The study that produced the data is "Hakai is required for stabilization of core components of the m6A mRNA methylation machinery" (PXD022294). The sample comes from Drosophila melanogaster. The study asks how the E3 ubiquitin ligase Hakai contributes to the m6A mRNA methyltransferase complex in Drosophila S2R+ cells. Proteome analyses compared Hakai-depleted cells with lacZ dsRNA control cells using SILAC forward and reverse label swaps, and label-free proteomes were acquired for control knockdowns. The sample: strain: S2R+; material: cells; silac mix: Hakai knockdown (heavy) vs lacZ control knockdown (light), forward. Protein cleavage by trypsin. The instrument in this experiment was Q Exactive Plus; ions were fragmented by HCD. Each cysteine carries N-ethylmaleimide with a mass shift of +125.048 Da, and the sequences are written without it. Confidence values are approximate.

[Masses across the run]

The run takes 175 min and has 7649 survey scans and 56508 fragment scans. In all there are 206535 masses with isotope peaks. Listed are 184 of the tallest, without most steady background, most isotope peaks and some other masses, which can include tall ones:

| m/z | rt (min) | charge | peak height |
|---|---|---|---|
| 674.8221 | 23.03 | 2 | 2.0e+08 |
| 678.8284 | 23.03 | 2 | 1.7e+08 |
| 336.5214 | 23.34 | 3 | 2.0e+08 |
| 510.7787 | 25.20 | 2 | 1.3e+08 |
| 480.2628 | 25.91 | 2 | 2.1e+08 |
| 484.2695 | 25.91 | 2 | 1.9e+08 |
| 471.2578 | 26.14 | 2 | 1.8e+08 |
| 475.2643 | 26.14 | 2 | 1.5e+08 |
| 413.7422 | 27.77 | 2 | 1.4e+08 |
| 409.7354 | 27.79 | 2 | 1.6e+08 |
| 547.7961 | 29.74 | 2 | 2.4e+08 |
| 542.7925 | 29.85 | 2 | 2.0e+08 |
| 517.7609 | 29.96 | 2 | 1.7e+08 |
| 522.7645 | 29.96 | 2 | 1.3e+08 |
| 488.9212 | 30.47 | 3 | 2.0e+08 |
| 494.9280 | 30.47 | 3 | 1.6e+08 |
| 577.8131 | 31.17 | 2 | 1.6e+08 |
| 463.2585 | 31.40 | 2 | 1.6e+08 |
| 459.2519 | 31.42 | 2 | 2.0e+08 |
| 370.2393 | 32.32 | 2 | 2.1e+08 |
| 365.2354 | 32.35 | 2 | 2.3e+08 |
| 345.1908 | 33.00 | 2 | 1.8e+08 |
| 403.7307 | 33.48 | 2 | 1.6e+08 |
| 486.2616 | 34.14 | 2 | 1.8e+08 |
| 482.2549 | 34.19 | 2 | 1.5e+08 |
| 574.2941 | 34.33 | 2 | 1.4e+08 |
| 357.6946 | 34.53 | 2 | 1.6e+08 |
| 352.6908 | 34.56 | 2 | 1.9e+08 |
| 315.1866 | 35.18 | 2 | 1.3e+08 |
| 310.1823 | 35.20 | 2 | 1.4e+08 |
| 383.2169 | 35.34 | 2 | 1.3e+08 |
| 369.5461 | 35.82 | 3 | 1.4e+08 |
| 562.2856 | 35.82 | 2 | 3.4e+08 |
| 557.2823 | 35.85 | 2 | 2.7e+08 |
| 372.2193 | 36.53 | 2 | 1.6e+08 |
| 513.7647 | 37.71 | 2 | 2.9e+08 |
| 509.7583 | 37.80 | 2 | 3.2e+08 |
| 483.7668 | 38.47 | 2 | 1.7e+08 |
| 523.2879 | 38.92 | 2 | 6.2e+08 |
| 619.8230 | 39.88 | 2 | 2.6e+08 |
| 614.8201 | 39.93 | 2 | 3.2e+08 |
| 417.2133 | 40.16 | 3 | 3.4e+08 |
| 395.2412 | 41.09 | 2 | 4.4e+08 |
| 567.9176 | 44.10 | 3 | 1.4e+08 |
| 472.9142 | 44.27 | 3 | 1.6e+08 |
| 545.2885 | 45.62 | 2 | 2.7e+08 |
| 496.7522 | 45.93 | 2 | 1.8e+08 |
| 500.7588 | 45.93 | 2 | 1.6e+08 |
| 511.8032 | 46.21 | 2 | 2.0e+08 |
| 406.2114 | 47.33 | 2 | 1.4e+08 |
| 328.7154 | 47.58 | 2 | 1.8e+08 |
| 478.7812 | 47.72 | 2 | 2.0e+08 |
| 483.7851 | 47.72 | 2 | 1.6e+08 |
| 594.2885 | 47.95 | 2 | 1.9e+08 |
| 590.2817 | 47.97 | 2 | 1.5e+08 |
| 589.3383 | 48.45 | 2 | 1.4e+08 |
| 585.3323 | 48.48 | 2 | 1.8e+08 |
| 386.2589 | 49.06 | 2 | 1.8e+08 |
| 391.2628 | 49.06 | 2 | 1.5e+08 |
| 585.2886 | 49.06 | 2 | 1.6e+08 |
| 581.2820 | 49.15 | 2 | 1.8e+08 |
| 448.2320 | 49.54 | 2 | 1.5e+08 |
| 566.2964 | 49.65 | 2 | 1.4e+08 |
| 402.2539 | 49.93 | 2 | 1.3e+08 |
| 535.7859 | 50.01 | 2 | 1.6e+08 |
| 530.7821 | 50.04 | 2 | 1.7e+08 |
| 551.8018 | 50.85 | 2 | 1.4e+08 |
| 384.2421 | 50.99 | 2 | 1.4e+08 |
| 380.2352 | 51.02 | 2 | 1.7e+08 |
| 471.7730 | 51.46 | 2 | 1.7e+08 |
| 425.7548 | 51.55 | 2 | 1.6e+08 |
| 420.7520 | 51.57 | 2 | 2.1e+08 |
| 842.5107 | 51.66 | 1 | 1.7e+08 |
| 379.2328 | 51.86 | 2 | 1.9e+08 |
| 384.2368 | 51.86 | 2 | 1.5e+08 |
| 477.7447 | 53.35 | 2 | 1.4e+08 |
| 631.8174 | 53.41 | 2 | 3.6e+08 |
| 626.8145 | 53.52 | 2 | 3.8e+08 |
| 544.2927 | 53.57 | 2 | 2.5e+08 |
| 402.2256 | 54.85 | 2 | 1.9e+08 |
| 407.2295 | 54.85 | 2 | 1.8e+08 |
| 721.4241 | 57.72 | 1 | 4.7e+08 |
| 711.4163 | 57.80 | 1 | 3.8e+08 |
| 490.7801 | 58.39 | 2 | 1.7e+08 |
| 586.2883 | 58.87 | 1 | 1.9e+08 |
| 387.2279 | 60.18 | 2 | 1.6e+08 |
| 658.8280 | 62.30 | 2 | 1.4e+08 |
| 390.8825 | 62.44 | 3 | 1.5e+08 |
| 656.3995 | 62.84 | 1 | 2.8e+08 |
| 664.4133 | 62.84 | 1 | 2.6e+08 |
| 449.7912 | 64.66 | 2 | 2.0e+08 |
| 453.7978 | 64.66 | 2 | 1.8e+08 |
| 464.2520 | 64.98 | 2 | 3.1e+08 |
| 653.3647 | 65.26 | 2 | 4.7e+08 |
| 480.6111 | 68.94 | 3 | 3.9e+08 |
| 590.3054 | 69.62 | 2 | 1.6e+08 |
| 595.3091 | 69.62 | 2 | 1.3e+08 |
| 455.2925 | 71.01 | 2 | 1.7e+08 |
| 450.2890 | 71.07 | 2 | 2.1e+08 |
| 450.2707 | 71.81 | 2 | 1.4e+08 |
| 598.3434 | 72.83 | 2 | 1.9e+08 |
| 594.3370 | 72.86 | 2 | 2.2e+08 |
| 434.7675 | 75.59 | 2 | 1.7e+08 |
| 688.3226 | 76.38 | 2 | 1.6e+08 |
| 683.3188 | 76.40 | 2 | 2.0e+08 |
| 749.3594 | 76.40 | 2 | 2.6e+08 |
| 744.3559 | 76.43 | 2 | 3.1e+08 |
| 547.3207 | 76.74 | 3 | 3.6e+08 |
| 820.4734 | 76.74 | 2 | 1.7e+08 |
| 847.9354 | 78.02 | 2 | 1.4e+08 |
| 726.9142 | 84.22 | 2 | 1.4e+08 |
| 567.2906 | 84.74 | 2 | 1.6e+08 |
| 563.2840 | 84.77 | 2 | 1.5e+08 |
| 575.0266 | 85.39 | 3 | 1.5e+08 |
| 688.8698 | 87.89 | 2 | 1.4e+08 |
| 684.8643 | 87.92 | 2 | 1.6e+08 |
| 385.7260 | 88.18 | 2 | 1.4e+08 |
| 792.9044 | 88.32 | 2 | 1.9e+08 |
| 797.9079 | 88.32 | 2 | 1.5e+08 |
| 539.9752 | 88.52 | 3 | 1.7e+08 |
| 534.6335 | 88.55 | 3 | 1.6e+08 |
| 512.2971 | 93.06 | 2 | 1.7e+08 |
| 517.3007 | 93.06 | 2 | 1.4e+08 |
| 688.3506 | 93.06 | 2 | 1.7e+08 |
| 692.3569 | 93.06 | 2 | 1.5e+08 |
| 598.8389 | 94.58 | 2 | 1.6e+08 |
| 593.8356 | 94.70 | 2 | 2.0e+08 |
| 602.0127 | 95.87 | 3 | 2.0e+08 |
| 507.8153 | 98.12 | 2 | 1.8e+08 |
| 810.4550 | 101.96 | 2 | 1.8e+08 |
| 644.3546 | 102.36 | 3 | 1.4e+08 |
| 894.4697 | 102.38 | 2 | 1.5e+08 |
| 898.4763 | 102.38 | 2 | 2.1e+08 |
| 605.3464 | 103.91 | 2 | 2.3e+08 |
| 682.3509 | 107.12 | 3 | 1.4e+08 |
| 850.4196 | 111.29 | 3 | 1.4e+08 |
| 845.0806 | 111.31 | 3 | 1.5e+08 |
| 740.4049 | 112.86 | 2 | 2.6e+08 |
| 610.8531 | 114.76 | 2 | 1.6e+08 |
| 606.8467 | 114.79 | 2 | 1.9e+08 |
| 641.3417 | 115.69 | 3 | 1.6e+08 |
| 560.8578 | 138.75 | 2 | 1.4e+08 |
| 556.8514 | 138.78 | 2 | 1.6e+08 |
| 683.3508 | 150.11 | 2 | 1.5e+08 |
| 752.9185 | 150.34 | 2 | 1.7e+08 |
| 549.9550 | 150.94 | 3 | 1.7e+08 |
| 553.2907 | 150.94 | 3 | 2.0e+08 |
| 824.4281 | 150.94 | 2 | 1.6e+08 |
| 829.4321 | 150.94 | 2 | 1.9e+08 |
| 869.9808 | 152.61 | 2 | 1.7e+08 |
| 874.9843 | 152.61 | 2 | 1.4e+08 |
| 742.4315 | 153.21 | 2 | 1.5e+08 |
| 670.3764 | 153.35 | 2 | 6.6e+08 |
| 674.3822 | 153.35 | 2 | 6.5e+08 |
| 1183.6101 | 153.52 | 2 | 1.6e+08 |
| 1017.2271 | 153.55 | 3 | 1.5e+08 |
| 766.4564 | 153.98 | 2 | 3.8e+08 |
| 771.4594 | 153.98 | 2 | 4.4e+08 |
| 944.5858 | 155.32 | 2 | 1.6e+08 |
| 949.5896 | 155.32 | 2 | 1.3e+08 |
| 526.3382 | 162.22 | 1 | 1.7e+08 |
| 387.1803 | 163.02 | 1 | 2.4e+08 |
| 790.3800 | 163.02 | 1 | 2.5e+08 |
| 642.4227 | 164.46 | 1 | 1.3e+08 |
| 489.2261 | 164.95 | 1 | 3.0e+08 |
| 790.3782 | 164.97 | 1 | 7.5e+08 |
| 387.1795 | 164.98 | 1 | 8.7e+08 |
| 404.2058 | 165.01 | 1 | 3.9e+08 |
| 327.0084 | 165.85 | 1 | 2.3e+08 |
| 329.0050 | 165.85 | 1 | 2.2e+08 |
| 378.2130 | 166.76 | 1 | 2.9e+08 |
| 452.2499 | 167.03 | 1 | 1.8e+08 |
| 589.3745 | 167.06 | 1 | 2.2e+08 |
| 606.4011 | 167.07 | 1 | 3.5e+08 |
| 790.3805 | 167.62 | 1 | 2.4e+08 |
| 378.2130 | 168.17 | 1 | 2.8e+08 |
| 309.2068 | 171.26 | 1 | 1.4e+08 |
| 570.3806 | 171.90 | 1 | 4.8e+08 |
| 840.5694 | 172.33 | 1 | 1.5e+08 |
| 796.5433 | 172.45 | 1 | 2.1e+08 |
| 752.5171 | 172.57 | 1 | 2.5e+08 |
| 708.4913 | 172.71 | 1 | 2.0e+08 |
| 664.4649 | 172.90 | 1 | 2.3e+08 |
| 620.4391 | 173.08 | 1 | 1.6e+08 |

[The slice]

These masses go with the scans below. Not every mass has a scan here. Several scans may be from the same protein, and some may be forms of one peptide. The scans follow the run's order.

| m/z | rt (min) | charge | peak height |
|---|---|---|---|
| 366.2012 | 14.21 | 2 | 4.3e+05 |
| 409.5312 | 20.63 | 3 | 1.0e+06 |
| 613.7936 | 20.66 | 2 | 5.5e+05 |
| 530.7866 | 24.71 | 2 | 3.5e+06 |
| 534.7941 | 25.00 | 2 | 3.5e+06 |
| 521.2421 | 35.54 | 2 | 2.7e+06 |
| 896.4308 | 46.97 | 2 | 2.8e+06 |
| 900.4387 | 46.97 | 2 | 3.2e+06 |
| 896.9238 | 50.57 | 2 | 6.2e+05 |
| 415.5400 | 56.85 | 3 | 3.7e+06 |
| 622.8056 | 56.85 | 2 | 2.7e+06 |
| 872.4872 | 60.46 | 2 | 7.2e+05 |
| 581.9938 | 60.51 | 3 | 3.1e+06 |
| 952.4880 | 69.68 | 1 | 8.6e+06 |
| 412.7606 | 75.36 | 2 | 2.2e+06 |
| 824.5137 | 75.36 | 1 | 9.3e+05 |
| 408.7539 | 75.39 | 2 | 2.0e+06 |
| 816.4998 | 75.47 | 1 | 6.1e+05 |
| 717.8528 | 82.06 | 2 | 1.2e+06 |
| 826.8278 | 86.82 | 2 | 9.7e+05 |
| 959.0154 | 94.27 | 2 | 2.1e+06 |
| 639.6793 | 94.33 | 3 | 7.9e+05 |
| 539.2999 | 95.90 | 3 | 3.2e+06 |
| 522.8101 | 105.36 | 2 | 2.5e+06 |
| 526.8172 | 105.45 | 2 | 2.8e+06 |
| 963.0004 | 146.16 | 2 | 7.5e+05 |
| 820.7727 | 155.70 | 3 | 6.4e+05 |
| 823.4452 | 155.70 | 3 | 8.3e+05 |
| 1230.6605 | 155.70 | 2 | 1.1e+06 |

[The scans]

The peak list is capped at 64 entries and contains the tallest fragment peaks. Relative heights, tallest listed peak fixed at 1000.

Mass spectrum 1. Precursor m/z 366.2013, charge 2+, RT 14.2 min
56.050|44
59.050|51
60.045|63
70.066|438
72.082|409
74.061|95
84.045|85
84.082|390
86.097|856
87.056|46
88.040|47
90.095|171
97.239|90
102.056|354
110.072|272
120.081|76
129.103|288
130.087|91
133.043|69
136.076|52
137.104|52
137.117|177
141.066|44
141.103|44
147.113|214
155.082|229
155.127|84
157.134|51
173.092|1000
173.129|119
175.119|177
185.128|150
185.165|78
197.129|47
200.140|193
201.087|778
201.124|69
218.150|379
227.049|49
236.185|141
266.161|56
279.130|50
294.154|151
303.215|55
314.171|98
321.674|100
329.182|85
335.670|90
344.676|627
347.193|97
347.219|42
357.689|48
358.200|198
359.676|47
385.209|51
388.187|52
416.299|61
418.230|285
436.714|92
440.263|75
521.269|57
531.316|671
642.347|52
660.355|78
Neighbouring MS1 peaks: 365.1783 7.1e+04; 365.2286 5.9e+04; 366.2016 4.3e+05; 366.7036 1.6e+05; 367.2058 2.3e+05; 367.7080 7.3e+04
Fragment assignments: 147.113 is y_1 +K, 218.150 is y_2 +A, 347.193 is y_3 +E, 418.230 is y_4 +A, 531.316 is y_5 +L, 266.161 is y_5(2+), 660.355 is y_6 +E, 201.087 is b_2 +AE, 314.171 is b_3 +L, 385.209 is b_4 +A, 129.103 is y_1-H2O, 130.087 is y_1-NH3, 200.140 is y_2-H2O, 201.124 is y_2-NH3, 329.182 is y_3-H2O, 642.347 is y_6-H2O, 321.674 is y_6-H2O(2+), 173.092 is a_2, 357.689 is p-NH3(2+), 157.134 is internal LA-CO, 185.128 is internal LA, 84.045 is imm E-H2O, 84.082 is imm K-NH3, 86.097 is imm L/I, 102.056 is imm E
What it could be:
  AELAEAK, probability 0.95

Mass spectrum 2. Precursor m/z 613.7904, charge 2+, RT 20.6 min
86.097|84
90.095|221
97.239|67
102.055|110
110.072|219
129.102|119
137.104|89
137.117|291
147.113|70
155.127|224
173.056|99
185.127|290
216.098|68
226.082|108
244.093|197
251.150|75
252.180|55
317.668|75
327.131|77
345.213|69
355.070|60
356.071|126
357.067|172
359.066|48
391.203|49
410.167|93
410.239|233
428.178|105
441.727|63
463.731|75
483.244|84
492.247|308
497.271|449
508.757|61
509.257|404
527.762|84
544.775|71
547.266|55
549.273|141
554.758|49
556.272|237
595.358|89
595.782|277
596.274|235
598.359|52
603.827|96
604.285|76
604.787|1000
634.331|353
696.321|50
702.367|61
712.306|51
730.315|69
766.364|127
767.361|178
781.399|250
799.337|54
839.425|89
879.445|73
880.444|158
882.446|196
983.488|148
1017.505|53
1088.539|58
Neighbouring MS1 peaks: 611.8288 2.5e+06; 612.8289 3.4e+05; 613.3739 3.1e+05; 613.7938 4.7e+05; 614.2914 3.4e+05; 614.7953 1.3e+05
Fragment assignments: 185.127 is y_1 +R(+10.01), 410.239 is y_3 +PQ, 497.271 is y_4 +S, 634.331 is y_5 +H, 317.668 is y_5(2+), 781.399 is y_6 +F, 391.203 is y_6(2+), 882.446 is y_7 +T, 441.727 is y_7(2+), 983.488 is y_8 +T, 492.247 is y_8(2+), 549.273 is y_9(2+) +N, 244.093 is b_2 +EN, 730.315 is b_6, 483.244 is y_8-H2O(2+), 226.082 is b_2-H2O, 327.131 is b_3-H2O, 428.178 is b_4-H2O, 712.306 is b_6-H2O, 799.337 is b_7-H2O, 102.055 is a_1, 216.098 is a_2, 604.787 is p-H2O(2+), 110.072 is imm H
What it could be:
  ENTTFHSPQR(+10.01), probability 0.90

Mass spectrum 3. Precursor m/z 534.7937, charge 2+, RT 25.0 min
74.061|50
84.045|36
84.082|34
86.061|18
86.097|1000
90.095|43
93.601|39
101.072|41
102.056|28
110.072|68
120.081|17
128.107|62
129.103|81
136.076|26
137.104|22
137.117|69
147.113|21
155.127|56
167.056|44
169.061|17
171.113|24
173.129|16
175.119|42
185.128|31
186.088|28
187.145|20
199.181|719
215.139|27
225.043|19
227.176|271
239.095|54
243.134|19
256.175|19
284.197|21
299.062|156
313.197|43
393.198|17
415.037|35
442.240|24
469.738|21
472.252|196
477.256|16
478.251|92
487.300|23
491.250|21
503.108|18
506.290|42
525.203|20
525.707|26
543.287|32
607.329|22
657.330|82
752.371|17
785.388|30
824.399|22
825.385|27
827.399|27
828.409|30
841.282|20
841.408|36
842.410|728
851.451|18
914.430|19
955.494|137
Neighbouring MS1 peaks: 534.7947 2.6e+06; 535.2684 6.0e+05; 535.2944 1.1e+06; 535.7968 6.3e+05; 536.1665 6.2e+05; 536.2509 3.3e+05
Fragment assignments: 155.127 is y_1 +K(+8.01), 256.175 is y_2 +T, 313.197 is y_3 +G, 442.240 is y_4 +E, 543.287 is y_5 +T, 657.330 is y_6 +N, 785.388 is y_7 +Q, 393.198 is y_7(2+), 842.410 is y_8 +G, 955.494 is y_9 +L, 478.251 is y_9(2+), 227.176 is b_2 +IL, 284.197 is b_3 +G, 137.117 is y_1-H2O, 824.399 is y_8-H2O, 825.385 is y_8-NH3, 469.738 is y_9-NH3(2+), 199.181 is a_2, 171.113 is internal LG, 186.088 is internal GQ, 74.061 is imm T, 84.045 is imm E-H2O, 86.097 is imm L/I, 101.072 is imm Q, 102.056 is imm E
What it could be:
  ILGQNTEGTK(+8.01), probability 0.99

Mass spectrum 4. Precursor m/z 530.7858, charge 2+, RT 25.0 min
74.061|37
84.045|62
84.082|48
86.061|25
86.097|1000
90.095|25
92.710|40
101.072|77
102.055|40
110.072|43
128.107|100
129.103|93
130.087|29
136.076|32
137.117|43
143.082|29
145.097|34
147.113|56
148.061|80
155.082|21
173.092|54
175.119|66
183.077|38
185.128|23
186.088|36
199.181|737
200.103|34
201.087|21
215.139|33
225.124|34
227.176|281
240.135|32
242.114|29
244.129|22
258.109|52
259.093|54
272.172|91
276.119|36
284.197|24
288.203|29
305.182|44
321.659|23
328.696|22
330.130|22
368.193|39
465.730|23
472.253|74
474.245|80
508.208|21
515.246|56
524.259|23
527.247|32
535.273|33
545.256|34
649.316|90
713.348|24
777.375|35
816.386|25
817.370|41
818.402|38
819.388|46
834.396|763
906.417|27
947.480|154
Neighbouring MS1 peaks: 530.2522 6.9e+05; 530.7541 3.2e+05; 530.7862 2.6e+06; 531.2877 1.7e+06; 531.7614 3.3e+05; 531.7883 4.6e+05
Relative to scan 3, this peptide measures about 8.02 Da lighter. Shared peaks include scan 3's b_2 and b_3. Moved by the same mass: that scan's y_1 to 147.113, y_3 to 305.182, y_5 to 535.273, y_6 to 649.316, y_7 to 777.375.
Fragment assignments: 147.113 is y_1 +K, 305.182 is y_3 +GT, 535.273 is y_5 +TE, 649.316 is y_6 +N, 777.375 is y_7 +Q, 834.396 is y_8 +G, 947.480 is y_9 +L, 474.245 is y_9(2+), 227.176 is b_2 +IL, 284.197 is b_3 +G, 129.103 is y_1-H2O, 130.087 is y_1-NH3, 816.386 is y_8-H2O, 817.370 is y_8-NH3, 465.730 is y_9-NH3(2+), 199.181 is a_2, 186.088 is internal GQ, 74.061 is imm T, 84.045 is imm E-H2O, 84.082 is imm K-NH3, 86.097 is imm L/I, 101.072 is imm Q, 102.055 is imm E
What it could be:
  ILGQNTEGTK, probability 0.99

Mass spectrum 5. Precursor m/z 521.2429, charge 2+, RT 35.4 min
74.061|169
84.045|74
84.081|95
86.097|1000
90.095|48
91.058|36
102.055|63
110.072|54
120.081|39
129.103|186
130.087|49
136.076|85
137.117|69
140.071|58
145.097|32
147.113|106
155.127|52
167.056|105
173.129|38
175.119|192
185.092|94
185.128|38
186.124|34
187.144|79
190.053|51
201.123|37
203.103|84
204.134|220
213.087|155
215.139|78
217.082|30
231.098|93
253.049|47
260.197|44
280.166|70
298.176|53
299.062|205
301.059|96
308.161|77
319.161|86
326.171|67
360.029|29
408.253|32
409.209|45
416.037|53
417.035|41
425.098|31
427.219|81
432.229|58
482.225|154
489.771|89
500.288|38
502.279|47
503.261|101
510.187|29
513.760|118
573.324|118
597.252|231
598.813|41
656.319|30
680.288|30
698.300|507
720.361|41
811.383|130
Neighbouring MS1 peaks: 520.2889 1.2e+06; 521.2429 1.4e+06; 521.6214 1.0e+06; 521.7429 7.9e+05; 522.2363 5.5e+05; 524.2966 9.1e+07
Fragment assignments: 147.113 is y_1 +K, 204.134 is y_2 +G, 319.161 is y_3 +D, 482.225 is y_4 +Y, 597.252 is y_5 +D, 698.300 is y_6 +T, 811.383 is y_7 +I, 231.098 is b_2 +ET, 129.103 is y_1-H2O, 130.087 is y_1-NH3, 186.124 is y_2-H2O, 680.288 is y_6-H2O, 213.087 is b_2-H2O, 326.171 is b_3-H2O, 427.219 is b_4-H2O, 102.055 is a_1, 203.103 is a_2, 187.144 is internal TI-CO, 215.139 is internal TI, 217.082 is internal TD, 74.061 is imm T, 84.045 is imm E-H2O, 84.081 is imm K-NH3, 86.097 is imm L/I, 136.076 is imm Y
What it could be:
  ETITDYDGK, probability 0.99

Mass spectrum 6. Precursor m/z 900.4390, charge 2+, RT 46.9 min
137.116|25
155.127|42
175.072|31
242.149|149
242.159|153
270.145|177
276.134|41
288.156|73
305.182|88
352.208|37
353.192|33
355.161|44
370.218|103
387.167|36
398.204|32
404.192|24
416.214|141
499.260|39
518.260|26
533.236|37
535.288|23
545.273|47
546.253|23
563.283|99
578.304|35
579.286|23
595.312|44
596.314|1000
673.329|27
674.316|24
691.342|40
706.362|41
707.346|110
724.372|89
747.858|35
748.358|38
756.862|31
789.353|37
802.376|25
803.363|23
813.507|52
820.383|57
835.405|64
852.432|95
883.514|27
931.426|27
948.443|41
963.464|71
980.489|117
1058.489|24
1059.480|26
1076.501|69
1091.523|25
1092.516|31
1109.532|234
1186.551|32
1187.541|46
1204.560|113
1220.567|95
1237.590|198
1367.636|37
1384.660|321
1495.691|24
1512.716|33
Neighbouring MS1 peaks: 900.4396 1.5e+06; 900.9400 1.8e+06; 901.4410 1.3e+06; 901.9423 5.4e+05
Fragment assignments: 155.127 is y_1 +K(+8.01), 242.159 is y_2 +S, 370.218 is y_3 +Q, 499.260 is y_4 +E, 596.314 is y_5 +P, 724.372 is y_6 +Q, 852.432 is y_7 +Q, 980.489 is y_8 +Q, 1109.532 is y_9 +E, 1237.590 is y_10 +Q, 1384.660 is y_11 +F, 1512.716 is y_12 +Q, 756.862 is y_12(2+), 175.072 is b_2 +SS, 288.156 is b_3 +L, 416.214 is b_4 +Q, 563.283 is b_5 +F, 691.342 is b_6 +Q, 820.383 is b_7 +E, 948.443 is b_8 +Q, 1076.501 is b_9 +Q, 1204.560 is b_10 +Q, 137.116 is y_1-H2O, 352.208 is y_3-H2O, 353.192 is y_3-NH3, 578.304 is y_5-H2O, 579.286 is y_5-NH3, 706.362 is y_6-H2O, 707.346 is y_6-NH3, 835.405 is y_7-NH3, 963.464 is y_8-NH3, 1091.523 is y_9-H2O, 1220.567 is y_10-NH3, 1367.636 is y_11-NH3, 1495.691 is y_12-NH3, 747.858 is y_12-H2O(2+), 270.145 is b_3-H2O, 398.204 is b_4-H2O, 545.273 is b_5-H2O, 546.253 is b_5-NH3, 673.329 is b_6-H2O, 674.316 is b_6-NH3, 802.376 is b_7-H2O, 803.363 is b_7-NH3, 1058.489 is b_9-H2O, 1059.480 is b_9-NH3, 1186.551 is b_10-H2O, 1187.541 is b_10-NH3, 535.288 is a_5, 242.149 is internal LQ, 276.134 is internal QF, 355.161 is internal QPE, 404.192 is internal QFQ, 533.236 is internal QFQE, 748.358 is y_12-H2O(2+)+i, 1092.516 is y_9-H2O+i
What it could be:
  SSLQFQEQQQPEQSK(+8.01), probability 0.99

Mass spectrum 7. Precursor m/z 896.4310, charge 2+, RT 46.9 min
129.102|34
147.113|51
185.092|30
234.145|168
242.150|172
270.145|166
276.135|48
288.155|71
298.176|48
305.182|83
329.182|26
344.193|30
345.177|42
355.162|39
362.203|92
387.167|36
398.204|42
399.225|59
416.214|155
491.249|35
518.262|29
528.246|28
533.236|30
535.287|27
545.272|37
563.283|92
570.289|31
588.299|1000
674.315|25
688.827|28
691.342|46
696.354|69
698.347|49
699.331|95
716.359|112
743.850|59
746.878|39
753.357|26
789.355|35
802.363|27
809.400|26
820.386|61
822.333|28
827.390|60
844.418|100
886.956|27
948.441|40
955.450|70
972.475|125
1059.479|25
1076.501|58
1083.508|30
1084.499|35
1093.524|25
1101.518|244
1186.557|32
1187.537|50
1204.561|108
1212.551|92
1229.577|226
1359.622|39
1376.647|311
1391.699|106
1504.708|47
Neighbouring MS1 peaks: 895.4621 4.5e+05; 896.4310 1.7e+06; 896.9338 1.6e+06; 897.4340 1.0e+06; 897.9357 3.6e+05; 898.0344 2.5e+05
Compared with scan 6, the neutral mass is about 8.02 Da lighter. Shared peaks include scan 6's b_3, b_4, b_5, b_6, b_7, b_8, b_9 and b_10. Moved by the same mass: that scan's y_1 to 147.113, y_2 to 234.145, y_3 to 362.203, y_4 to 491.249, y_5 to 588.299.
Fragment assignments: 147.113 is y_1 +K, 234.145 is y_2 +S, 362.203 is y_3 +Q, 491.249 is y_4 +E, 588.299 is y_5 +P, 716.359 is y_6 +Q, 844.418 is y_7 +Q, 972.475 is y_8 +Q, 1101.518 is y_9 +E, 1229.577 is y_10 +Q, 1376.647 is y_11 +F, 688.827 is y_11(2+), 1504.708 is y_12 +Q, 809.400 is y_13(2+) +L, 288.155 is b_3 +SSL, 416.214 is b_4 +Q, 563.283 is b_5 +F, 691.342 is b_6 +Q, 820.386 is b_7 +E, 948.441 is b_8 +Q, 1076.501 is b_9 +Q, 1204.561 is b_10 +Q, 129.102 is y_1-H2O, 344.193 is y_3-H2O, 345.177 is y_3-NH3, 570.289 is y_5-H2O, 698.347 is y_6-H2O, 699.331 is y_6-NH3, 827.390 is y_7-NH3, 955.450 is y_8-NH3, 1083.508 is y_9-H2O, 1084.499 is y_9-NH3, 1212.551 is y_10-NH3, 1359.622 is y_11-NH3, 743.850 is y_12-H2O(2+), 270.145 is b_3-H2O, 398.204 is b_4-H2O, 545.272 is b_5-H2O, 674.315 is b_6-NH3, 1059.479 is b_9-NH3, 1186.557 is b_10-H2O, 1187.537 is b_10-NH3, 535.287 is a_5, 242.150 is internal LQ, 276.135 is internal QF, 329.182 is internal SLQ, 355.162 is internal QPE, 533.236 is internal QFQE
What it could be:
  SSLQFQEQQQPEQSK, probability 0.99

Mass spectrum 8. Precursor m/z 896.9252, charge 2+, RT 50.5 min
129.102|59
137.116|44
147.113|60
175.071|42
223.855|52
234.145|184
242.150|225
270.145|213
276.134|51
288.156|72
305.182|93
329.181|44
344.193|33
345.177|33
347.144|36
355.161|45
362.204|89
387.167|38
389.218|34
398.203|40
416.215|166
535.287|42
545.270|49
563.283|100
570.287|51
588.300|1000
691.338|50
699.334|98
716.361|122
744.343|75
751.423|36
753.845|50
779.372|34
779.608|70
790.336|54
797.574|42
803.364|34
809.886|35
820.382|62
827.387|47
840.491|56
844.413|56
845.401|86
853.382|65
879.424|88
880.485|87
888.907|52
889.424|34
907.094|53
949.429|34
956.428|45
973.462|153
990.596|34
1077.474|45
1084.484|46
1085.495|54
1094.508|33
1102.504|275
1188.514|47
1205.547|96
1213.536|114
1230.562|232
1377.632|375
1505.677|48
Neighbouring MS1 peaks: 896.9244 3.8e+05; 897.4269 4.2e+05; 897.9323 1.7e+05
Compared with scan 7, the neutral mass is about 0.99 Da heavier. Recurring here: scan 7's b_6, b_7, y_1, y_2, y_3, y_5, y_6 and y_7. Moved by the same mass: that scan's b_8 to 949.429, b_10 to 1205.547, y_8 to 973.462, y_9 to 1102.504, y_10 to 1230.562.
Fragment assignments: 147.113 is y_1 +K, 234.145 is y_2 +S, 362.204 is y_3 +Q, 588.300 is y_5 +PE, 716.361 is y_6 +Q, 844.413 is y_7 +Q, 973.462 is y_8 +Q(+0.98), 1102.504 is y_9 +E, 1230.562 is y_10 +Q, 1377.632 is y_11 +F, 1505.677 is y_12 +Q, 809.886 is y_13(2+) +L, 175.071 is b_2 +SS, 288.156 is b_3 +L, 416.215 is b_4 +Q, 563.283 is b_5 +F, 691.338 is b_6 +Q, 820.382 is b_7 +E, 949.429 is b_8 +Q(+0.98), 1205.547 is b_10 +QQ, 129.102 is y_1-H2O, 344.193 is y_3-H2O, 345.177 is y_3-NH3, 570.287 is y_5-H2O, 699.334 is y_6-NH3, 827.387 is y_7-NH3, 956.428 is y_8-NH3, 1084.484 is y_9-H2O, 1213.536 is y_10-NH3, 744.343 is y_12-H2O(2+), 270.145 is b_3-H2O, 398.203 is b_4-H2O, 545.270 is b_5-H2O, 803.364 is b_7-NH3, 1188.514 is b_10-NH3, 535.287 is a_5, 242.150 is internal LQ, 276.134 is internal QF, 329.181 is internal SLQ, 355.161 is internal QPE, 389.218 is internal LQF, 1085.495 is y_9-H2O+i
What it could be:
  SSLQFQEQ(+0.98)QQPEQSK, probability 0.70
  SSLQFQEQQ(+0.98)QPEQSK, probability 0.25
The fragments leave the site open.

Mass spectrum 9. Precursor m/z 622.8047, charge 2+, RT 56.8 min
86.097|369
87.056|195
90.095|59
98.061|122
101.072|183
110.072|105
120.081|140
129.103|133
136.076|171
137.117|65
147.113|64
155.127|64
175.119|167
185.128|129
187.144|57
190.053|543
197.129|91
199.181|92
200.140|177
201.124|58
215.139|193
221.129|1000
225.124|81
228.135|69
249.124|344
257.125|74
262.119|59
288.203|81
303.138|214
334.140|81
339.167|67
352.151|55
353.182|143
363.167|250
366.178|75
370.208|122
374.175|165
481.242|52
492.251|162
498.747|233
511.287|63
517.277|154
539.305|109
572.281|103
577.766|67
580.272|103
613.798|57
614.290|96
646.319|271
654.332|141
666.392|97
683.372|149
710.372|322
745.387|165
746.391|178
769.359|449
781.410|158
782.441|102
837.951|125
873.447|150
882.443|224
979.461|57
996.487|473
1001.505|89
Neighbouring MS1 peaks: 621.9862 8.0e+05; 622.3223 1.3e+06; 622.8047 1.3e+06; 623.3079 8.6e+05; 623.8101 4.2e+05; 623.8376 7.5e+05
Fragment assignments: 175.119 is y_1 +R, 288.203 is y_2 +L, 539.305 is y_4 +NH, 654.332 is y_5 +D, 769.359 is y_6 +D, 882.443 is y_7 +I, 996.487 is y_8 +N, 498.747 is y_8(2+), 572.281 is y_9(2+) +F, 249.124 is b_2 +TF, 363.167 is b_3 +N, 979.461 is y_8-NH3, 221.129 is a_2, 613.798 is p-H2O(2+), 614.290 is p-NH3(2+), 200.140 is internal NI-CO, 228.135 is internal NI, 262.119 is internal FN, 86.097 is imm L/I, 87.056 is imm N, 110.072 is imm H, 120.081 is imm F
What it could be:
  TFNIDDNHLR, probability 0.99

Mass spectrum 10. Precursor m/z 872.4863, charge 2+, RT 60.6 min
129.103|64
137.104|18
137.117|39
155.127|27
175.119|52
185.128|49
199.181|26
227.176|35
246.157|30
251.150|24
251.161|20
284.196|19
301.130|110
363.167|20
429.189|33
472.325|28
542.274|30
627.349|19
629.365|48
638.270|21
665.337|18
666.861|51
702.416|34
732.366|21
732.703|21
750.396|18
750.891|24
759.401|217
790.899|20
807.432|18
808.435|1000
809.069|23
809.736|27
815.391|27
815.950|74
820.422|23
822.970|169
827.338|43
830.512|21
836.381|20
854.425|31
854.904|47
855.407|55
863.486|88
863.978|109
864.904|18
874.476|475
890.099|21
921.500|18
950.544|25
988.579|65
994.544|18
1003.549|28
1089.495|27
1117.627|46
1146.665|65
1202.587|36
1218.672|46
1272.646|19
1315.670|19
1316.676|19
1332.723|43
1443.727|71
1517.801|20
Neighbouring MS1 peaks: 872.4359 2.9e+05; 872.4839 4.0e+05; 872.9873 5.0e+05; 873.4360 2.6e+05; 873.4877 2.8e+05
Against scan 4, the neutral mass is about 683.40 Da heavier. The peaks in common include that scan's b_2 and b_3. Moved by the same mass: that scan's y_1 to 830.512 (y_7 here), y_3 to 988.579 (y_9 here), y_5 to 1218.672 (y_11 here), y_6 to 1332.723 (y_12 here), y_8 to 1517.801 (y_14 here).
Fragment assignments: 175.119 is y_1 +R, 246.157 is y_2 +A, 472.325 is y_4 +LI, 702.416 is y_6 +TE, 830.512 is y_7 +K, 988.579 is y_9 +GT, 1117.627 is y_10 +E, 1218.672 is y_11 +T, 1332.723 is y_12 +N, 666.861 is y_12(2+), 1517.801 is y_14 +GQ, 759.401 is y_14(2+), 815.950 is y_15(2+) +L, 227.176 is b_2 +IL, 284.196 is b_3 +G, 627.349 is b_6 +QNT, 1272.646 is b_12, 750.396 is y_14-H2O(2+), 750.891 is y_14-NH3(2+), 807.432 is y_15-NH3(2+), 199.181 is a_2, 863.486 is p-H2O(2+), 863.978 is p-NH3(2+)
What it could be:
  ILGQNTEGTKTELIAR, probability 0.99

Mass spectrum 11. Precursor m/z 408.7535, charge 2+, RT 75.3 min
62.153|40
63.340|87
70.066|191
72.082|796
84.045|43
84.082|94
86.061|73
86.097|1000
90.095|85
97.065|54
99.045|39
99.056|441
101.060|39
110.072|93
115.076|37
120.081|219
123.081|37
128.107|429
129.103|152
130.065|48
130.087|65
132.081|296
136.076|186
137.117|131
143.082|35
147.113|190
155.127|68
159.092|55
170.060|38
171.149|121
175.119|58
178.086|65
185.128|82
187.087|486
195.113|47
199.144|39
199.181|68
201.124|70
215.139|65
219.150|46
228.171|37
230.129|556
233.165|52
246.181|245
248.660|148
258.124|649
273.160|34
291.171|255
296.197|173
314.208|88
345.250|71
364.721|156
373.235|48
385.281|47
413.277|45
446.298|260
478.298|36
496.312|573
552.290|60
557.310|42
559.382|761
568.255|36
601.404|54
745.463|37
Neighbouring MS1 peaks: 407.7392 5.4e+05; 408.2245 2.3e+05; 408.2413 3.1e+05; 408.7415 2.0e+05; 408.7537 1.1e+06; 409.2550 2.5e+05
Fragment assignments: 147.113 is y_1 +K, 246.181 is y_2 +V, 345.250 is y_3 +V, 446.298 is y_4 +T, 559.382 is y_5 +I, 745.463 is y_6 +W, 373.235 is y_6(2+), 258.124 is b_2 +AW, 129.103 is y_1-H2O, 130.087 is y_1-NH3, 228.171 is y_2-H2O, 215.139 is y_4-NH3(2+), 364.721 is y_6-NH3(2+), 230.129 is a_2, 171.149 is internal VV-CO, 199.144 is internal VV, 201.124 is internal TV, 296.197 is internal ITV-H2O, 314.208 is internal ITV, 413.277 is internal ITVV, 72.082 is imm V, 84.082 is imm K-NH3, 86.097 is imm L/I, 159.092 is imm W
What it could be:
  AWITVVK, probability 0.95

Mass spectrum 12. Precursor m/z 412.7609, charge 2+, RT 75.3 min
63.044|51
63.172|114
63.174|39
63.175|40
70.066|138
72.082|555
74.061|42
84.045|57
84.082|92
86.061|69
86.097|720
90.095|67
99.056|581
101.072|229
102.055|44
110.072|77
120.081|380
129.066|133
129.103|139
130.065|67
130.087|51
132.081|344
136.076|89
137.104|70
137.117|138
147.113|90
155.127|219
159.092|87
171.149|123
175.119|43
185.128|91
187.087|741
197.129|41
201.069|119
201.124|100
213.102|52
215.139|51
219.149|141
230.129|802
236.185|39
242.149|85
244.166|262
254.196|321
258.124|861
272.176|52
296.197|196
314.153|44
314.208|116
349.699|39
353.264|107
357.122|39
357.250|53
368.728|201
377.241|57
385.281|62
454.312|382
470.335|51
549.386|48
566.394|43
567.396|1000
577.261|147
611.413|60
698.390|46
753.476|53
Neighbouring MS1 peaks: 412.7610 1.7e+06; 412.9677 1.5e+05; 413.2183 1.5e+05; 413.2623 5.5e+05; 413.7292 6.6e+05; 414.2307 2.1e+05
Compared with scan 11, this peptide measures about 8.01 Da heavier. Shared peaks include scan 11's b_2. Shifted by that mass: that scan's y_1 to 155.127, y_2 to 254.196, y_3 to 353.264, y_4 to 454.312, y_5 to 567.396.
Fragment assignments: 155.127 is y_1 +K(+8.01), 254.196 is y_2 +V, 353.264 is y_3 +V, 454.312 is y_4 +T, 567.396 is y_5 +I, 753.476 is y_6 +W, 377.241 is y_6(2+), 258.124 is b_2 +AW, 137.117 is y_1-H2O, 236.185 is y_2-H2O, 219.149 is y_4-NH3(2+), 549.386 is y_5-H2O, 368.728 is y_6-NH3(2+), 230.129 is a_2, 197.129 is internal IT-H2O, 201.124 is internal TV, 215.139 is internal IT, 296.197 is internal ITV-H2O, 314.208 is internal ITV, 72.082 is imm V, 74.061 is imm T, 86.097 is imm L/I, 159.092 is imm W
What it could be:
  AWITVVK(+8.01), probability 0.99

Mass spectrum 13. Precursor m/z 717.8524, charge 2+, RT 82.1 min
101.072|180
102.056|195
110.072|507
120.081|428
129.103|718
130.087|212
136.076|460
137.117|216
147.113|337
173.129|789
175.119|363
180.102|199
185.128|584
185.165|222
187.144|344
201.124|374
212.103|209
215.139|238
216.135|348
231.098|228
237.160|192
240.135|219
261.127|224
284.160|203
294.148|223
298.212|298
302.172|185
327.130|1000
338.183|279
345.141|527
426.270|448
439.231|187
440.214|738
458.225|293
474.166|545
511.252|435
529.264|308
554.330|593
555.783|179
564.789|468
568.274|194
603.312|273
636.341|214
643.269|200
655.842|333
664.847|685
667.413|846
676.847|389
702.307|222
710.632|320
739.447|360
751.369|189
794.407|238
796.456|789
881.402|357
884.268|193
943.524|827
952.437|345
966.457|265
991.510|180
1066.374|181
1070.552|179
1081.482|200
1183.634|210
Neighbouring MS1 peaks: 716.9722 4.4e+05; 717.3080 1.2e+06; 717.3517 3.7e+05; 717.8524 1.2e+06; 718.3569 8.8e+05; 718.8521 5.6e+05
Fragment assignments: 185.128 is y_1 +R(+10.01), 298.212 is y_2 +L, 426.270 is y_3 +Q, 554.330 is y_4 +Q, 667.413 is y_5 +L, 796.456 is y_6 +E, 943.524 is y_7 +F, 231.098 is b_2 +ET, 345.141 is b_3 +N, 327.130 is b_3-H2O, 474.166 is b_4-H2O, 102.056 is a_1, 101.072 is imm Q, 120.081 is imm F
What it could be:
  ETNM(+15.99)FELQQLR(+10.01), probability 0.99

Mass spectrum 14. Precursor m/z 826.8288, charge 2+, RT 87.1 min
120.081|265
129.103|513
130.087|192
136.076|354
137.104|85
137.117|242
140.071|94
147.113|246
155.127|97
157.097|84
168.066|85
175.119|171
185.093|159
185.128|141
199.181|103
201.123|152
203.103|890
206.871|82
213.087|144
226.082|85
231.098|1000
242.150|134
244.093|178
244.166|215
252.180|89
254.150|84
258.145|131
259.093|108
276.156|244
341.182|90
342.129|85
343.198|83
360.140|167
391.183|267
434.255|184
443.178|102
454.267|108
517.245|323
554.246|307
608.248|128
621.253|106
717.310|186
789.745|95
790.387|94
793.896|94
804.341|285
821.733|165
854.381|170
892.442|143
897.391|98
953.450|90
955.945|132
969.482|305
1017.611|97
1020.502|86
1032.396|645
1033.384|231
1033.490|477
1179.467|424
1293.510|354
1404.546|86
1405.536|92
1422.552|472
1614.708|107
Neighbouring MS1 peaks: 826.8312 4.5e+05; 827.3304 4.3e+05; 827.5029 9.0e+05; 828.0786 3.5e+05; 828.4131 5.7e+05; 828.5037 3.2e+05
Fragment assignments: 147.113 is y_1 +K, 276.156 is y_2 +E, 391.183 is y_3 +D, 554.246 is y_4 +Y, 717.310 is y_5 +Y, 804.341 is y_6 +S, 1032.396 is y_7 +C, 1179.467 is y_8 +F, 1293.510 is y_9 +N, 1422.552 is y_10 +E, 231.098 is b_2 +TE, 360.140 is b_3 +E, 621.253 is b_5 +NF, 129.103 is y_1-H2O, 130.087 is y_1-NH3, 258.145 is y_2-H2O, 1404.546 is y_10-H2O, 1405.536 is y_10-NH3, 213.087 is b_2-H2O, 342.129 is b_3-H2O, 203.103 is a_2, 226.082 is internal EN-H2O, 244.093 is internal EN, 259.093 is internal EE, 120.081 is imm F, 136.076 is imm Y
What it could be:
  TEENFCSYYDEK, probability 0.99

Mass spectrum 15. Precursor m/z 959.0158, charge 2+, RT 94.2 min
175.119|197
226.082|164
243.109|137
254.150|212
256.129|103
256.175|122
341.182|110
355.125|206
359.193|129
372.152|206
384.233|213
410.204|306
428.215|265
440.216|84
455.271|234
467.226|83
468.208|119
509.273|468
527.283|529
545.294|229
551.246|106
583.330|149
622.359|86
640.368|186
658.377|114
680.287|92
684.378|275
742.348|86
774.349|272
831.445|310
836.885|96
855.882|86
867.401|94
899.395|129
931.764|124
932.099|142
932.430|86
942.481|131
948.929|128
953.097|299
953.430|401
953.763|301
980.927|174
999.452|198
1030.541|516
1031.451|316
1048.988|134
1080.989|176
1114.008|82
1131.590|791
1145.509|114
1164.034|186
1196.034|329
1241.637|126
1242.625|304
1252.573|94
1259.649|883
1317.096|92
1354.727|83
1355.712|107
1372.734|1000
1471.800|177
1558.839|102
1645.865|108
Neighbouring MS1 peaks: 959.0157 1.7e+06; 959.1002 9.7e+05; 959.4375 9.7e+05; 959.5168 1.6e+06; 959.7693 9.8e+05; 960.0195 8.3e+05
Fragment assignments: 256.175 is y_2 +TK(+8.01), 384.233 is y_4 +GA, 455.271 is y_5 +A, 583.330 is y_6 +Q, 684.378 is y_7 +T, 831.445 is y_8 +F, 1030.541 is y_10 +AQ, 1131.590 is y_11 +T, 1259.649 is y_12 +Q, 1372.734 is y_13 +I, 1471.800 is y_14 +V, 1558.839 is y_15 +S, 1645.865 is y_16 +S, 359.193 is b_4, 545.294 is b_6 +SV, 658.377 is b_7 +I, 942.481 is y_9-NH3, 1241.637 is y_12-H2O, 1242.625 is y_12-NH3, 1354.727 is y_13-H2O, 1355.712 is y_13-NH3, 254.150 is b_3-H2O, 341.182 is b_4-H2O, 428.215 is b_5-H2O, 527.283 is b_6-H2O, 640.368 is b_7-H2O
What it could be:
  ATVSSVIQTAQFTQAGATK(+8.01), probability 0.99

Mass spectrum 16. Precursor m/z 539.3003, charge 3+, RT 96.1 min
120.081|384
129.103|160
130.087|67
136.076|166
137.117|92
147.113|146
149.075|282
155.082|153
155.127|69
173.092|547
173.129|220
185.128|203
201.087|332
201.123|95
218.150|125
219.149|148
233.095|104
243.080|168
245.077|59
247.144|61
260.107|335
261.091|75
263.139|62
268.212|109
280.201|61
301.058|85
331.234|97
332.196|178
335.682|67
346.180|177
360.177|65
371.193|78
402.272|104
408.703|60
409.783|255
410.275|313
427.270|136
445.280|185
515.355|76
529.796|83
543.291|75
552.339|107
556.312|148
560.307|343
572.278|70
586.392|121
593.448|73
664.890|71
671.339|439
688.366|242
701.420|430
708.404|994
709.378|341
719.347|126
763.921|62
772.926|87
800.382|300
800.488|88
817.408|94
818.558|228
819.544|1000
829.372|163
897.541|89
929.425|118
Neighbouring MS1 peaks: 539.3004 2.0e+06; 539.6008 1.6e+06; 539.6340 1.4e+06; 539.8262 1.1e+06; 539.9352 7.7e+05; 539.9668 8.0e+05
Fragment assignments: 147.113 is y_1 +K, 218.150 is y_2 +A, 331.234 is y_3 +L, 402.272 is y_4 +A, 515.355 is y_5 +L, 586.392 is y_6 +A, 701.420 is y_7 +D, 800.488 is y_8 +V, 897.541 is y_9 +P, 664.890 is y_12(2+) +QRF, 708.404 is y_13(2+) +S, 772.926 is y_14(2+) +E, 201.087 is b_2 +AE, 572.278 is b_5 +SQR, 719.347 is b_6 +F, 360.177 is b_6(2+), 408.703 is b_7(2+) +P, 129.103 is y_1-H2O, 130.087 is y_1-NH3, 201.123 is y_2-NH3, 763.921 is y_14-H2O(2+), 173.092 is a_2, 371.193 is internal DALA, 120.081 is imm F
What it could be:
  AESQRFPVDALALAK, probability 0.99

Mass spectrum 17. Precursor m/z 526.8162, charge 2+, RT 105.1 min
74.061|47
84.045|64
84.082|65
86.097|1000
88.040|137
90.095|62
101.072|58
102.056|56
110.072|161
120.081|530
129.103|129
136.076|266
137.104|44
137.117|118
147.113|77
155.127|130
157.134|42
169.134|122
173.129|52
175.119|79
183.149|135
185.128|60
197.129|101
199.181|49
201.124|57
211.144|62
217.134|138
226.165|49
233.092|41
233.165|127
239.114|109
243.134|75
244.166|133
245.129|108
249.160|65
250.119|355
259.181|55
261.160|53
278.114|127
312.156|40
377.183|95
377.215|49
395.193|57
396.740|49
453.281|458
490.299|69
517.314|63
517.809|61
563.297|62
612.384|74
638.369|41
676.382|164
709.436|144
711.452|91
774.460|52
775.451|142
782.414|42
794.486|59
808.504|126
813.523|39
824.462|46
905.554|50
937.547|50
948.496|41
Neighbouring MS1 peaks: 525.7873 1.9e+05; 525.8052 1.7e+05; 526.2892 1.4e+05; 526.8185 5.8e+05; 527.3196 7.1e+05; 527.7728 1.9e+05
Fragment assignments: 155.127 is y_1 +K(+8.01), 226.165 is y_2 +A, 709.436 is y_7, 808.504 is y_8 +V, 905.554 is y_9 +P, 453.281 is y_9(2+), 245.129 is b_2 +FP, 137.117 is y_1-H2O, 217.134 is a_2, 517.809 is p-H2O(2+), 312.156 is internal PVD, 86.097 is imm L/I, 88.040 is imm D, 120.081 is imm F
What it could be:
  FPVDALALAK(+8.01), probability 0.99

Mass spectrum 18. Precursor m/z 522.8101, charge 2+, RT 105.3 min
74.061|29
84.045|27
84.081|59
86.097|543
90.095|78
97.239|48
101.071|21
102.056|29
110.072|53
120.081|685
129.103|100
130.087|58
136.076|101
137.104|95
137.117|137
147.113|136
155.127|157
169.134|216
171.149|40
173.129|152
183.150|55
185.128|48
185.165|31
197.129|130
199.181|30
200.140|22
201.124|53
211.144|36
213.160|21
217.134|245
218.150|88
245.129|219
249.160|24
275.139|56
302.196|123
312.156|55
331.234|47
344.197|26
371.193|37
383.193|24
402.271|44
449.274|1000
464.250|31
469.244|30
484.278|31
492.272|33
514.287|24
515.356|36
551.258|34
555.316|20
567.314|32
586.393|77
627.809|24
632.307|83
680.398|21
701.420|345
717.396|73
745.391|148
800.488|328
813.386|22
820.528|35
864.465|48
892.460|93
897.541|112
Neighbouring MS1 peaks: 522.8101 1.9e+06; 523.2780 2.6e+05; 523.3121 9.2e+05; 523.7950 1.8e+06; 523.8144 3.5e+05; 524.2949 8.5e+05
Compared with scan 17, the neutral mass is about 8.01 Da lighter. Recurring here: scan 17's b_2. Moved by the same mass: scan 17's y_1 to 147.113, y_2 to 218.150, y_7 to 701.420, y_8 to 800.488, y_9 to 897.541.
Fragment assignments: 147.113 is y_1 +K, 218.150 is y_2 +A, 331.234 is y_3 +L, 402.271 is y_4 +A, 515.356 is y_5 +L, 586.393 is y_6 +A, 701.420 is y_7 +D, 800.488 is y_8 +V, 897.541 is y_9 +P, 449.274 is y_9(2+), 245.129 is b_2 +FP, 344.197 is b_3 +V, 129.103 is y_1-H2O, 130.087 is y_1-NH3, 200.140 is y_2-H2O, 201.124 is y_2-NH3, 217.134 is a_2, 169.134 is internal PV-CO, 185.128 is internal AL, 197.129 is internal PV, 312.156 is internal PVD, 371.193 is internal DALA, 383.193 is internal PVDA, 567.314 is internal PVDALA, 84.081 is imm K-NH3, 86.097 is imm L/I, 120.081 is imm F
What it could be:
  FPVDALALAK, probability 0.99

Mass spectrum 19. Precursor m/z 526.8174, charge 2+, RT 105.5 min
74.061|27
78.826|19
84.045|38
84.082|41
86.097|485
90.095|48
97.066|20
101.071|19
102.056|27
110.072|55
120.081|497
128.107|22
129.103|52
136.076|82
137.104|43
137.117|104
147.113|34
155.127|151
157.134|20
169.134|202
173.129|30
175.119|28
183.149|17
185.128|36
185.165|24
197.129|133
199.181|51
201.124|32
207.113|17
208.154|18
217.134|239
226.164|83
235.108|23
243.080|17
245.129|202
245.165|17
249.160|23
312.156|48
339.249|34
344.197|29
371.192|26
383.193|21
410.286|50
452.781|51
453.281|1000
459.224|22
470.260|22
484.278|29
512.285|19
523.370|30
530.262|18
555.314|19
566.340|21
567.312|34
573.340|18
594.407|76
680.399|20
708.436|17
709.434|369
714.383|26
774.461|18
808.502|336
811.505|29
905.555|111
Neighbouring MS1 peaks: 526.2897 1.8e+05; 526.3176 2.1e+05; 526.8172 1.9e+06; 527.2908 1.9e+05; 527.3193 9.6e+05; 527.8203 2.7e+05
Same precursor as scan 17 and at about the same time. Recurring here: scan 17's b_2, y_1, y_2, y_7, y_8, y_9 and y_9(2+).
Fragment assignments: 155.127 is y_1 +K(+8.01), 226.164 is y_2 +A, 339.249 is y_3 +L, 410.286 is y_4 +A, 523.370 is y_5 +L, 594.407 is y_6 +A, 709.434 is y_7 +D, 808.502 is y_8 +V, 905.555 is y_9 +P, 453.281 is y_9(2+), 245.129 is b_2 +FP, 344.197 is b_3 +V, 459.224 is b_4 +D, 530.262 is b_5 +A, 714.383 is b_7 +LA, 137.117 is y_1-H2O, 208.154 is y_2-H2O, 217.134 is a_2, 157.134 is internal AL-CO, 169.134 is internal PV-CO, 185.128 is internal AL, 197.129 is internal PV, 312.156 is internal PVD, 371.192 is internal DALA, 383.193 is internal PVDA, 567.312 is internal PVDALA, 86.097 is imm L/I, 120.081 is imm F
What it could be:
  FPVDALALAK(+8.01), probability 0.99

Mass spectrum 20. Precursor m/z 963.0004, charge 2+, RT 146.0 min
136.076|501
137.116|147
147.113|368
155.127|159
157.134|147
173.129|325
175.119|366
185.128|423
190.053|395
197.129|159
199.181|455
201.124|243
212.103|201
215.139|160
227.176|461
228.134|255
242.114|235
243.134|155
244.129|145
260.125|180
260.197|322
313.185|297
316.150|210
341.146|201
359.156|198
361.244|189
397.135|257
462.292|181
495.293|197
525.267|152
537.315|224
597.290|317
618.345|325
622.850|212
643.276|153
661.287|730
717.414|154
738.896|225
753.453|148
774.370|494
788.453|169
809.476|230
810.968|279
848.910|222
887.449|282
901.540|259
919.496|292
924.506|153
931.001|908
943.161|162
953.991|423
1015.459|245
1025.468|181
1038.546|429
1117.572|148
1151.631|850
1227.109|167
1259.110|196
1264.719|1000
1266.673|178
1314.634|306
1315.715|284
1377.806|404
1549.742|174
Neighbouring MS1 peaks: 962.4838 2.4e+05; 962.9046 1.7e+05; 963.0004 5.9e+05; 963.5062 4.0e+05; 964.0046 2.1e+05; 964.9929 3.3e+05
Fragment assignments: 147.113 is y_1 +K, 260.197 is y_2 +L, 361.244 is y_3 +T, 462.292 is y_4 +T, 809.476 is y_7 +FSL, 924.506 is y_8 +D, 1038.546 is y_9 +N, 1151.631 is y_10 +L, 1264.719 is y_11 +I, 1377.806 is y_12 +I, 753.453 is y_13(2+) +K, 810.968 is y_14(2+) +D, 190.053 is b_1 +(+42.01)-M(+15.99), 661.287 is b_5, 774.370 is b_6 +I, 887.449 is b_7 +L, 597.290 is b_5-CH4SO, 643.276 is b_5-H2O, 931.001 is p-CH4SO(2+), 953.991 is p-H2O(2+), 359.156 is internal DDK
What it could be:
  (+42.01)-M(+15.99)DDKIILNDFSLTTLK, probability 0.99

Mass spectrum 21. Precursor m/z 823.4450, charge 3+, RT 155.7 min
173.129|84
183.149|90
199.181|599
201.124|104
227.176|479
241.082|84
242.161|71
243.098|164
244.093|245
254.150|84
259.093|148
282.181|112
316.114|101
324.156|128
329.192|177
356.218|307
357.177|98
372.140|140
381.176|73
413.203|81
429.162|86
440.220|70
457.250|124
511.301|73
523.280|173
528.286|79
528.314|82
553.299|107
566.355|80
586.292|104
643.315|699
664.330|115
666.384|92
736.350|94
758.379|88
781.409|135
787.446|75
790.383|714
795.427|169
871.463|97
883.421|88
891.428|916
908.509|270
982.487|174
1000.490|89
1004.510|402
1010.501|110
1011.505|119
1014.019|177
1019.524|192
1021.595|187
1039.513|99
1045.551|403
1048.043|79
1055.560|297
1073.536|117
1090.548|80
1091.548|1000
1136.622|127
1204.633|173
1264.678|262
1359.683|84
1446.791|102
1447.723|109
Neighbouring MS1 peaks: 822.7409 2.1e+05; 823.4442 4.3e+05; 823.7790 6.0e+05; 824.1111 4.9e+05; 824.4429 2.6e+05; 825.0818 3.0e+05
Fragment assignments: 242.161 is y_2 +SK(+8.01), 329.192 is y_3 +S, 457.250 is y_4 +Q, 586.292 is y_5 +E, 643.315 is y_6 +G, 790.383 is y_7 +F, 891.428 is y_8 +T, 1004.510 is y_9 +L, 1091.548 is y_10 +S, 1204.633 is y_11 +L, 1447.723 is y_13 +DQ, 227.176 is b_2 +LI, 356.218 is b_3 +E, 566.355 is b_5 +PI, 795.427 is b_7 +DN, 908.509 is b_8 +L, 1021.595 is b_9 +L, 1136.622 is b_10 +D, 1264.678 is b_11 +Q, 440.220 is y_4-NH3, 1073.536 is y_10-H2O, 1048.043 is y_19-H2O(2+), 1446.791 is b_13-H2O, 199.181 is a_2, 173.129 is internal LS-CO, 201.124 is internal LS, 244.093 is internal DQ, 357.177 is internal LDQ, 553.299 is internal PIDNL, 666.384 is internal PIDNLL
What it could be:
  LIEPIDNLLDQLSLTFGEQSSK(+8.01), probability 0.99

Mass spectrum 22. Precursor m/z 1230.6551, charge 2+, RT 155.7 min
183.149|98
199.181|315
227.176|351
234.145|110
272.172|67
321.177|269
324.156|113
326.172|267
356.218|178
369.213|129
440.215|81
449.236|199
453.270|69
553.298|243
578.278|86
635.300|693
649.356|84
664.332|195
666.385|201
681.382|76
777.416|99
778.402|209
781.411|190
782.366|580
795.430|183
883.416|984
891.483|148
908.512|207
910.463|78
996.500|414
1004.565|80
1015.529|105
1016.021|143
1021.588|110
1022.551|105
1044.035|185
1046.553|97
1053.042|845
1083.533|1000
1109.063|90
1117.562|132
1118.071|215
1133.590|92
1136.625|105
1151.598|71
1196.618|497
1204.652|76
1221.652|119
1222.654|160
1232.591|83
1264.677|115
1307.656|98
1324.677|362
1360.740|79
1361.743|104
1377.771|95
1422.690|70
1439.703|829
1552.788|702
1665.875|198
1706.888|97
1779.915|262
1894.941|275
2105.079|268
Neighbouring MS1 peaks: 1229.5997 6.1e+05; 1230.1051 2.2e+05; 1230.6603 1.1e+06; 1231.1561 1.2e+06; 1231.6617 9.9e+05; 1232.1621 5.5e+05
Compared with scan 21, this peptide measures about 8.02 Da lighter. Recurring here: scan 21's b_2, b_3, b_7, b_8, b_9, b_10 and b_11. Moved by the same mass: scan 21's y_2 to 234.145, y_3 to 321.177, y_4 to 449.236, y_5 to 578.278, y_6 to 635.300.
Fragment assignments: 234.145 is y_2 +SK, 321.177 is y_3 +S, 449.236 is y_4 +Q, 578.278 is y_5 +E, 635.300 is y_6 +G, 782.366 is y_7 +F, 883.416 is y_8 +T, 996.500 is y_9 +L, 1083.533 is y_10 +S, 1196.618 is y_11 +L, 1324.677 is y_12 +Q, 1439.703 is y_13 +D, 1552.788 is y_14 +L, 1665.875 is y_15 +L, 1779.915 is y_16 +N, 1894.941 is y_17 +D, 2105.079 is y_19 +PI, 1053.042 is y_19(2+), 1117.562 is y_20(2+) +E, 227.176 is b_2 +LI, 356.218 is b_3 +E, 453.270 is b_4 +P, 681.382 is b_6 +ID, 795.430 is b_7 +N, 908.512 is b_8 +L, 1021.588 is b_9 +L, 1136.625 is b_10 +D, 1264.677 is b_11 +Q, 1377.771 is b_12 +L, 1307.656 is y_12-NH3, 1044.035 is y_19-H2O(2+), 777.416 is b_7-H2O, 778.402 is b_7-NH3, 891.483 is b_8-NH3, 1004.565 is b_9-NH3, 1360.740 is b_12-NH3, 199.181 is a_2, 1221.652 is p-H2O(2+), 326.172 is internal PID, 440.215 is internal PIDN, 553.298 is internal PIDNL, 666.385 is internal PIDNLL, 1118.071 is y_20(2+)+i, 1361.743 is b_12-NH3+i
What it could be:
  LIEPIDNLLDQLSLTFGEQSSK, probability 0.99

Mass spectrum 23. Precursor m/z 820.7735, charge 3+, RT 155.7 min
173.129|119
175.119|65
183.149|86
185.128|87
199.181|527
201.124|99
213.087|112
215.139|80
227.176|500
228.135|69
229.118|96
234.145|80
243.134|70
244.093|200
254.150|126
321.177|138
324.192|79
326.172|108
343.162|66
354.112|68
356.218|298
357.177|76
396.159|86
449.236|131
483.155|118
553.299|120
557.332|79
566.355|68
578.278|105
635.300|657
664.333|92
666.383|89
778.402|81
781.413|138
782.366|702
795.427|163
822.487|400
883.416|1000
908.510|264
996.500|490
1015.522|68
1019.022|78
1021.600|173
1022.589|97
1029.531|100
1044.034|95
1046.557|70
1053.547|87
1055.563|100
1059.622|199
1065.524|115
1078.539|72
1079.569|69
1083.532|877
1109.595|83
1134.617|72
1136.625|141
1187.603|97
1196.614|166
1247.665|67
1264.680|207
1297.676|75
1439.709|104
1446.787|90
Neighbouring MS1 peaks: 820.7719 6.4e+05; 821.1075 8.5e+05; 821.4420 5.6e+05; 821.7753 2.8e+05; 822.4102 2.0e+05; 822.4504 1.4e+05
Same neutral mass as scan 22, in a different charge state and at about the same time. Shared peaks include that scan's y_5, y_6, y_7, y_8, y_9, y_10, y_11 and y_13.
Fragment assignments: 234.145 is y_2 +SK, 321.177 is y_3 +S, 449.236 is y_4 +Q, 578.278 is y_5 +E, 635.300 is y_6 +G, 782.366 is y_7 +F, 883.416 is y_8 +T, 996.500 is y_9 +L, 1083.532 is y_10 +S, 1196.614 is y_11 +L, 1439.709 is y_13 +DQ, 227.176 is b_2 +LI, 356.218 is b_3 +E, 566.355 is b_5 +PI, 795.427 is b_7 +DN, 908.510 is b_8 +L, 1021.600 is b_9 +L, 1136.625 is b_10 +D, 1264.680 is b_11 +Q, 1065.524 is y_10-H2O, 1044.034 is y_19-H2O(2+), 778.402 is b_7-NH3, 1446.787 is b_13-H2O, 199.181 is a_2, 173.129 is internal LS-CO, 201.124 is internal LS, 215.139 is internal LT, 228.135 is internal NL, 229.118 is internal ID, 243.134 is internal IE, 244.093 is internal DQ, 326.172 is internal PID, 343.162 is internal IDN, 357.177 is internal LDQ, 553.299 is internal PIDNL, 666.383 is internal PIDNLL
What it could be:
  LIEPIDNLLDQLSLTFGEQSSK, probability 0.99

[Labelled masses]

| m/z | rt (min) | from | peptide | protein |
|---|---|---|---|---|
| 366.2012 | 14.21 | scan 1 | AELAEAK | ORF |
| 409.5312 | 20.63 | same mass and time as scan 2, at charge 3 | ENTTFHSPQR(+10.01) | ORF |
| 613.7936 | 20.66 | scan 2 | ENTTFHSPQR(+10.01) | ORF |
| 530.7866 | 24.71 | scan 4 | ILGQNTEGTK | ORF |
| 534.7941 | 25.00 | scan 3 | ILGQNTEGTK(+8.01) | ORF |
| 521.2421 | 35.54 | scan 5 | ETITDYDGK | ORF |
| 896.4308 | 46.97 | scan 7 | SSLQFQEQQQPEQSK | ORF |
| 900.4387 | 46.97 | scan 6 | SSLQFQEQQQPEQSK(+8.01) | ORF |
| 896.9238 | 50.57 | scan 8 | SSLQFQEQ(+0.98)QQPEQSK (site uncertain) | ORF |
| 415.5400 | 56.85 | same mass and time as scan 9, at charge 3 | TFNIDDNHLR | ORF |
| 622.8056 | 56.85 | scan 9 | TFNIDDNHLR | ORF |
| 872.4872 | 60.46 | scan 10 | ILGQNTEGTKTELIAR | ORF |
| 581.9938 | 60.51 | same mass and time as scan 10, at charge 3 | ILGQNTEGTKTELIAR | ORF |
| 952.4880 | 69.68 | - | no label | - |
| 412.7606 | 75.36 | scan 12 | AWITVVK(+8.01) | ORF |
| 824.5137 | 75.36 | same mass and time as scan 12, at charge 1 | AWITVVK(+8.01) | ORF |
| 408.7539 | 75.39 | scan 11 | AWITVVK | ORF |
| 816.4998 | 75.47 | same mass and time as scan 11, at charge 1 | AWITVVK | ORF |
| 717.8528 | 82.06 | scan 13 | ETNM(+15.99)FELQQLR(+10.01) | ORF |
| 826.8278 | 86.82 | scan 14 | TEENFCSYYDEK | ORF |
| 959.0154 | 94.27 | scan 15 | ATVSSVIQTAQFTQAGATK(+8.01) | ORF |
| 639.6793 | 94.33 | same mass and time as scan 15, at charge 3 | ATVSSVIQTAQFTQAGATK(+8.01) | ORF |
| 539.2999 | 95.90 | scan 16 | AESQRFPVDALALAK | ORF |
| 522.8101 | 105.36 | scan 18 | FPVDALALAK | ORF |
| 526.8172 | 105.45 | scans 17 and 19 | FPVDALALAK(+8.01) | ORF |
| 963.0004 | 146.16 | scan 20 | (+42.01)-M(+15.99)DDKIILNDFSLTTLK | ORF |
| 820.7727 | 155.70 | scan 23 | LIEPIDNLLDQLSLTFGEQSSK | ORF |
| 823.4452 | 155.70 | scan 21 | LIEPIDNLLDQLSLTFGEQSSK(+8.01) | ORF |
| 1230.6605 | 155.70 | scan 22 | LIEPIDNLLDQLSLTFGEQSSK | ORF |

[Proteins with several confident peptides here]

- Scans 1, 2, 3, 4, 5, 6, 7, 8, 9, 10, 11, 12, 13, 14, 15, 16, 17, 18, 19, 20, 21, 22 and 23: 15 peptides of RNA-directed DNA polymerase (ORF, Q94885). These scans cover residues 1-16, 21-36, 97-114, 122-165, 170-193, 198-204, 209-218, 240-261 and 275-286 of its 1494 residues.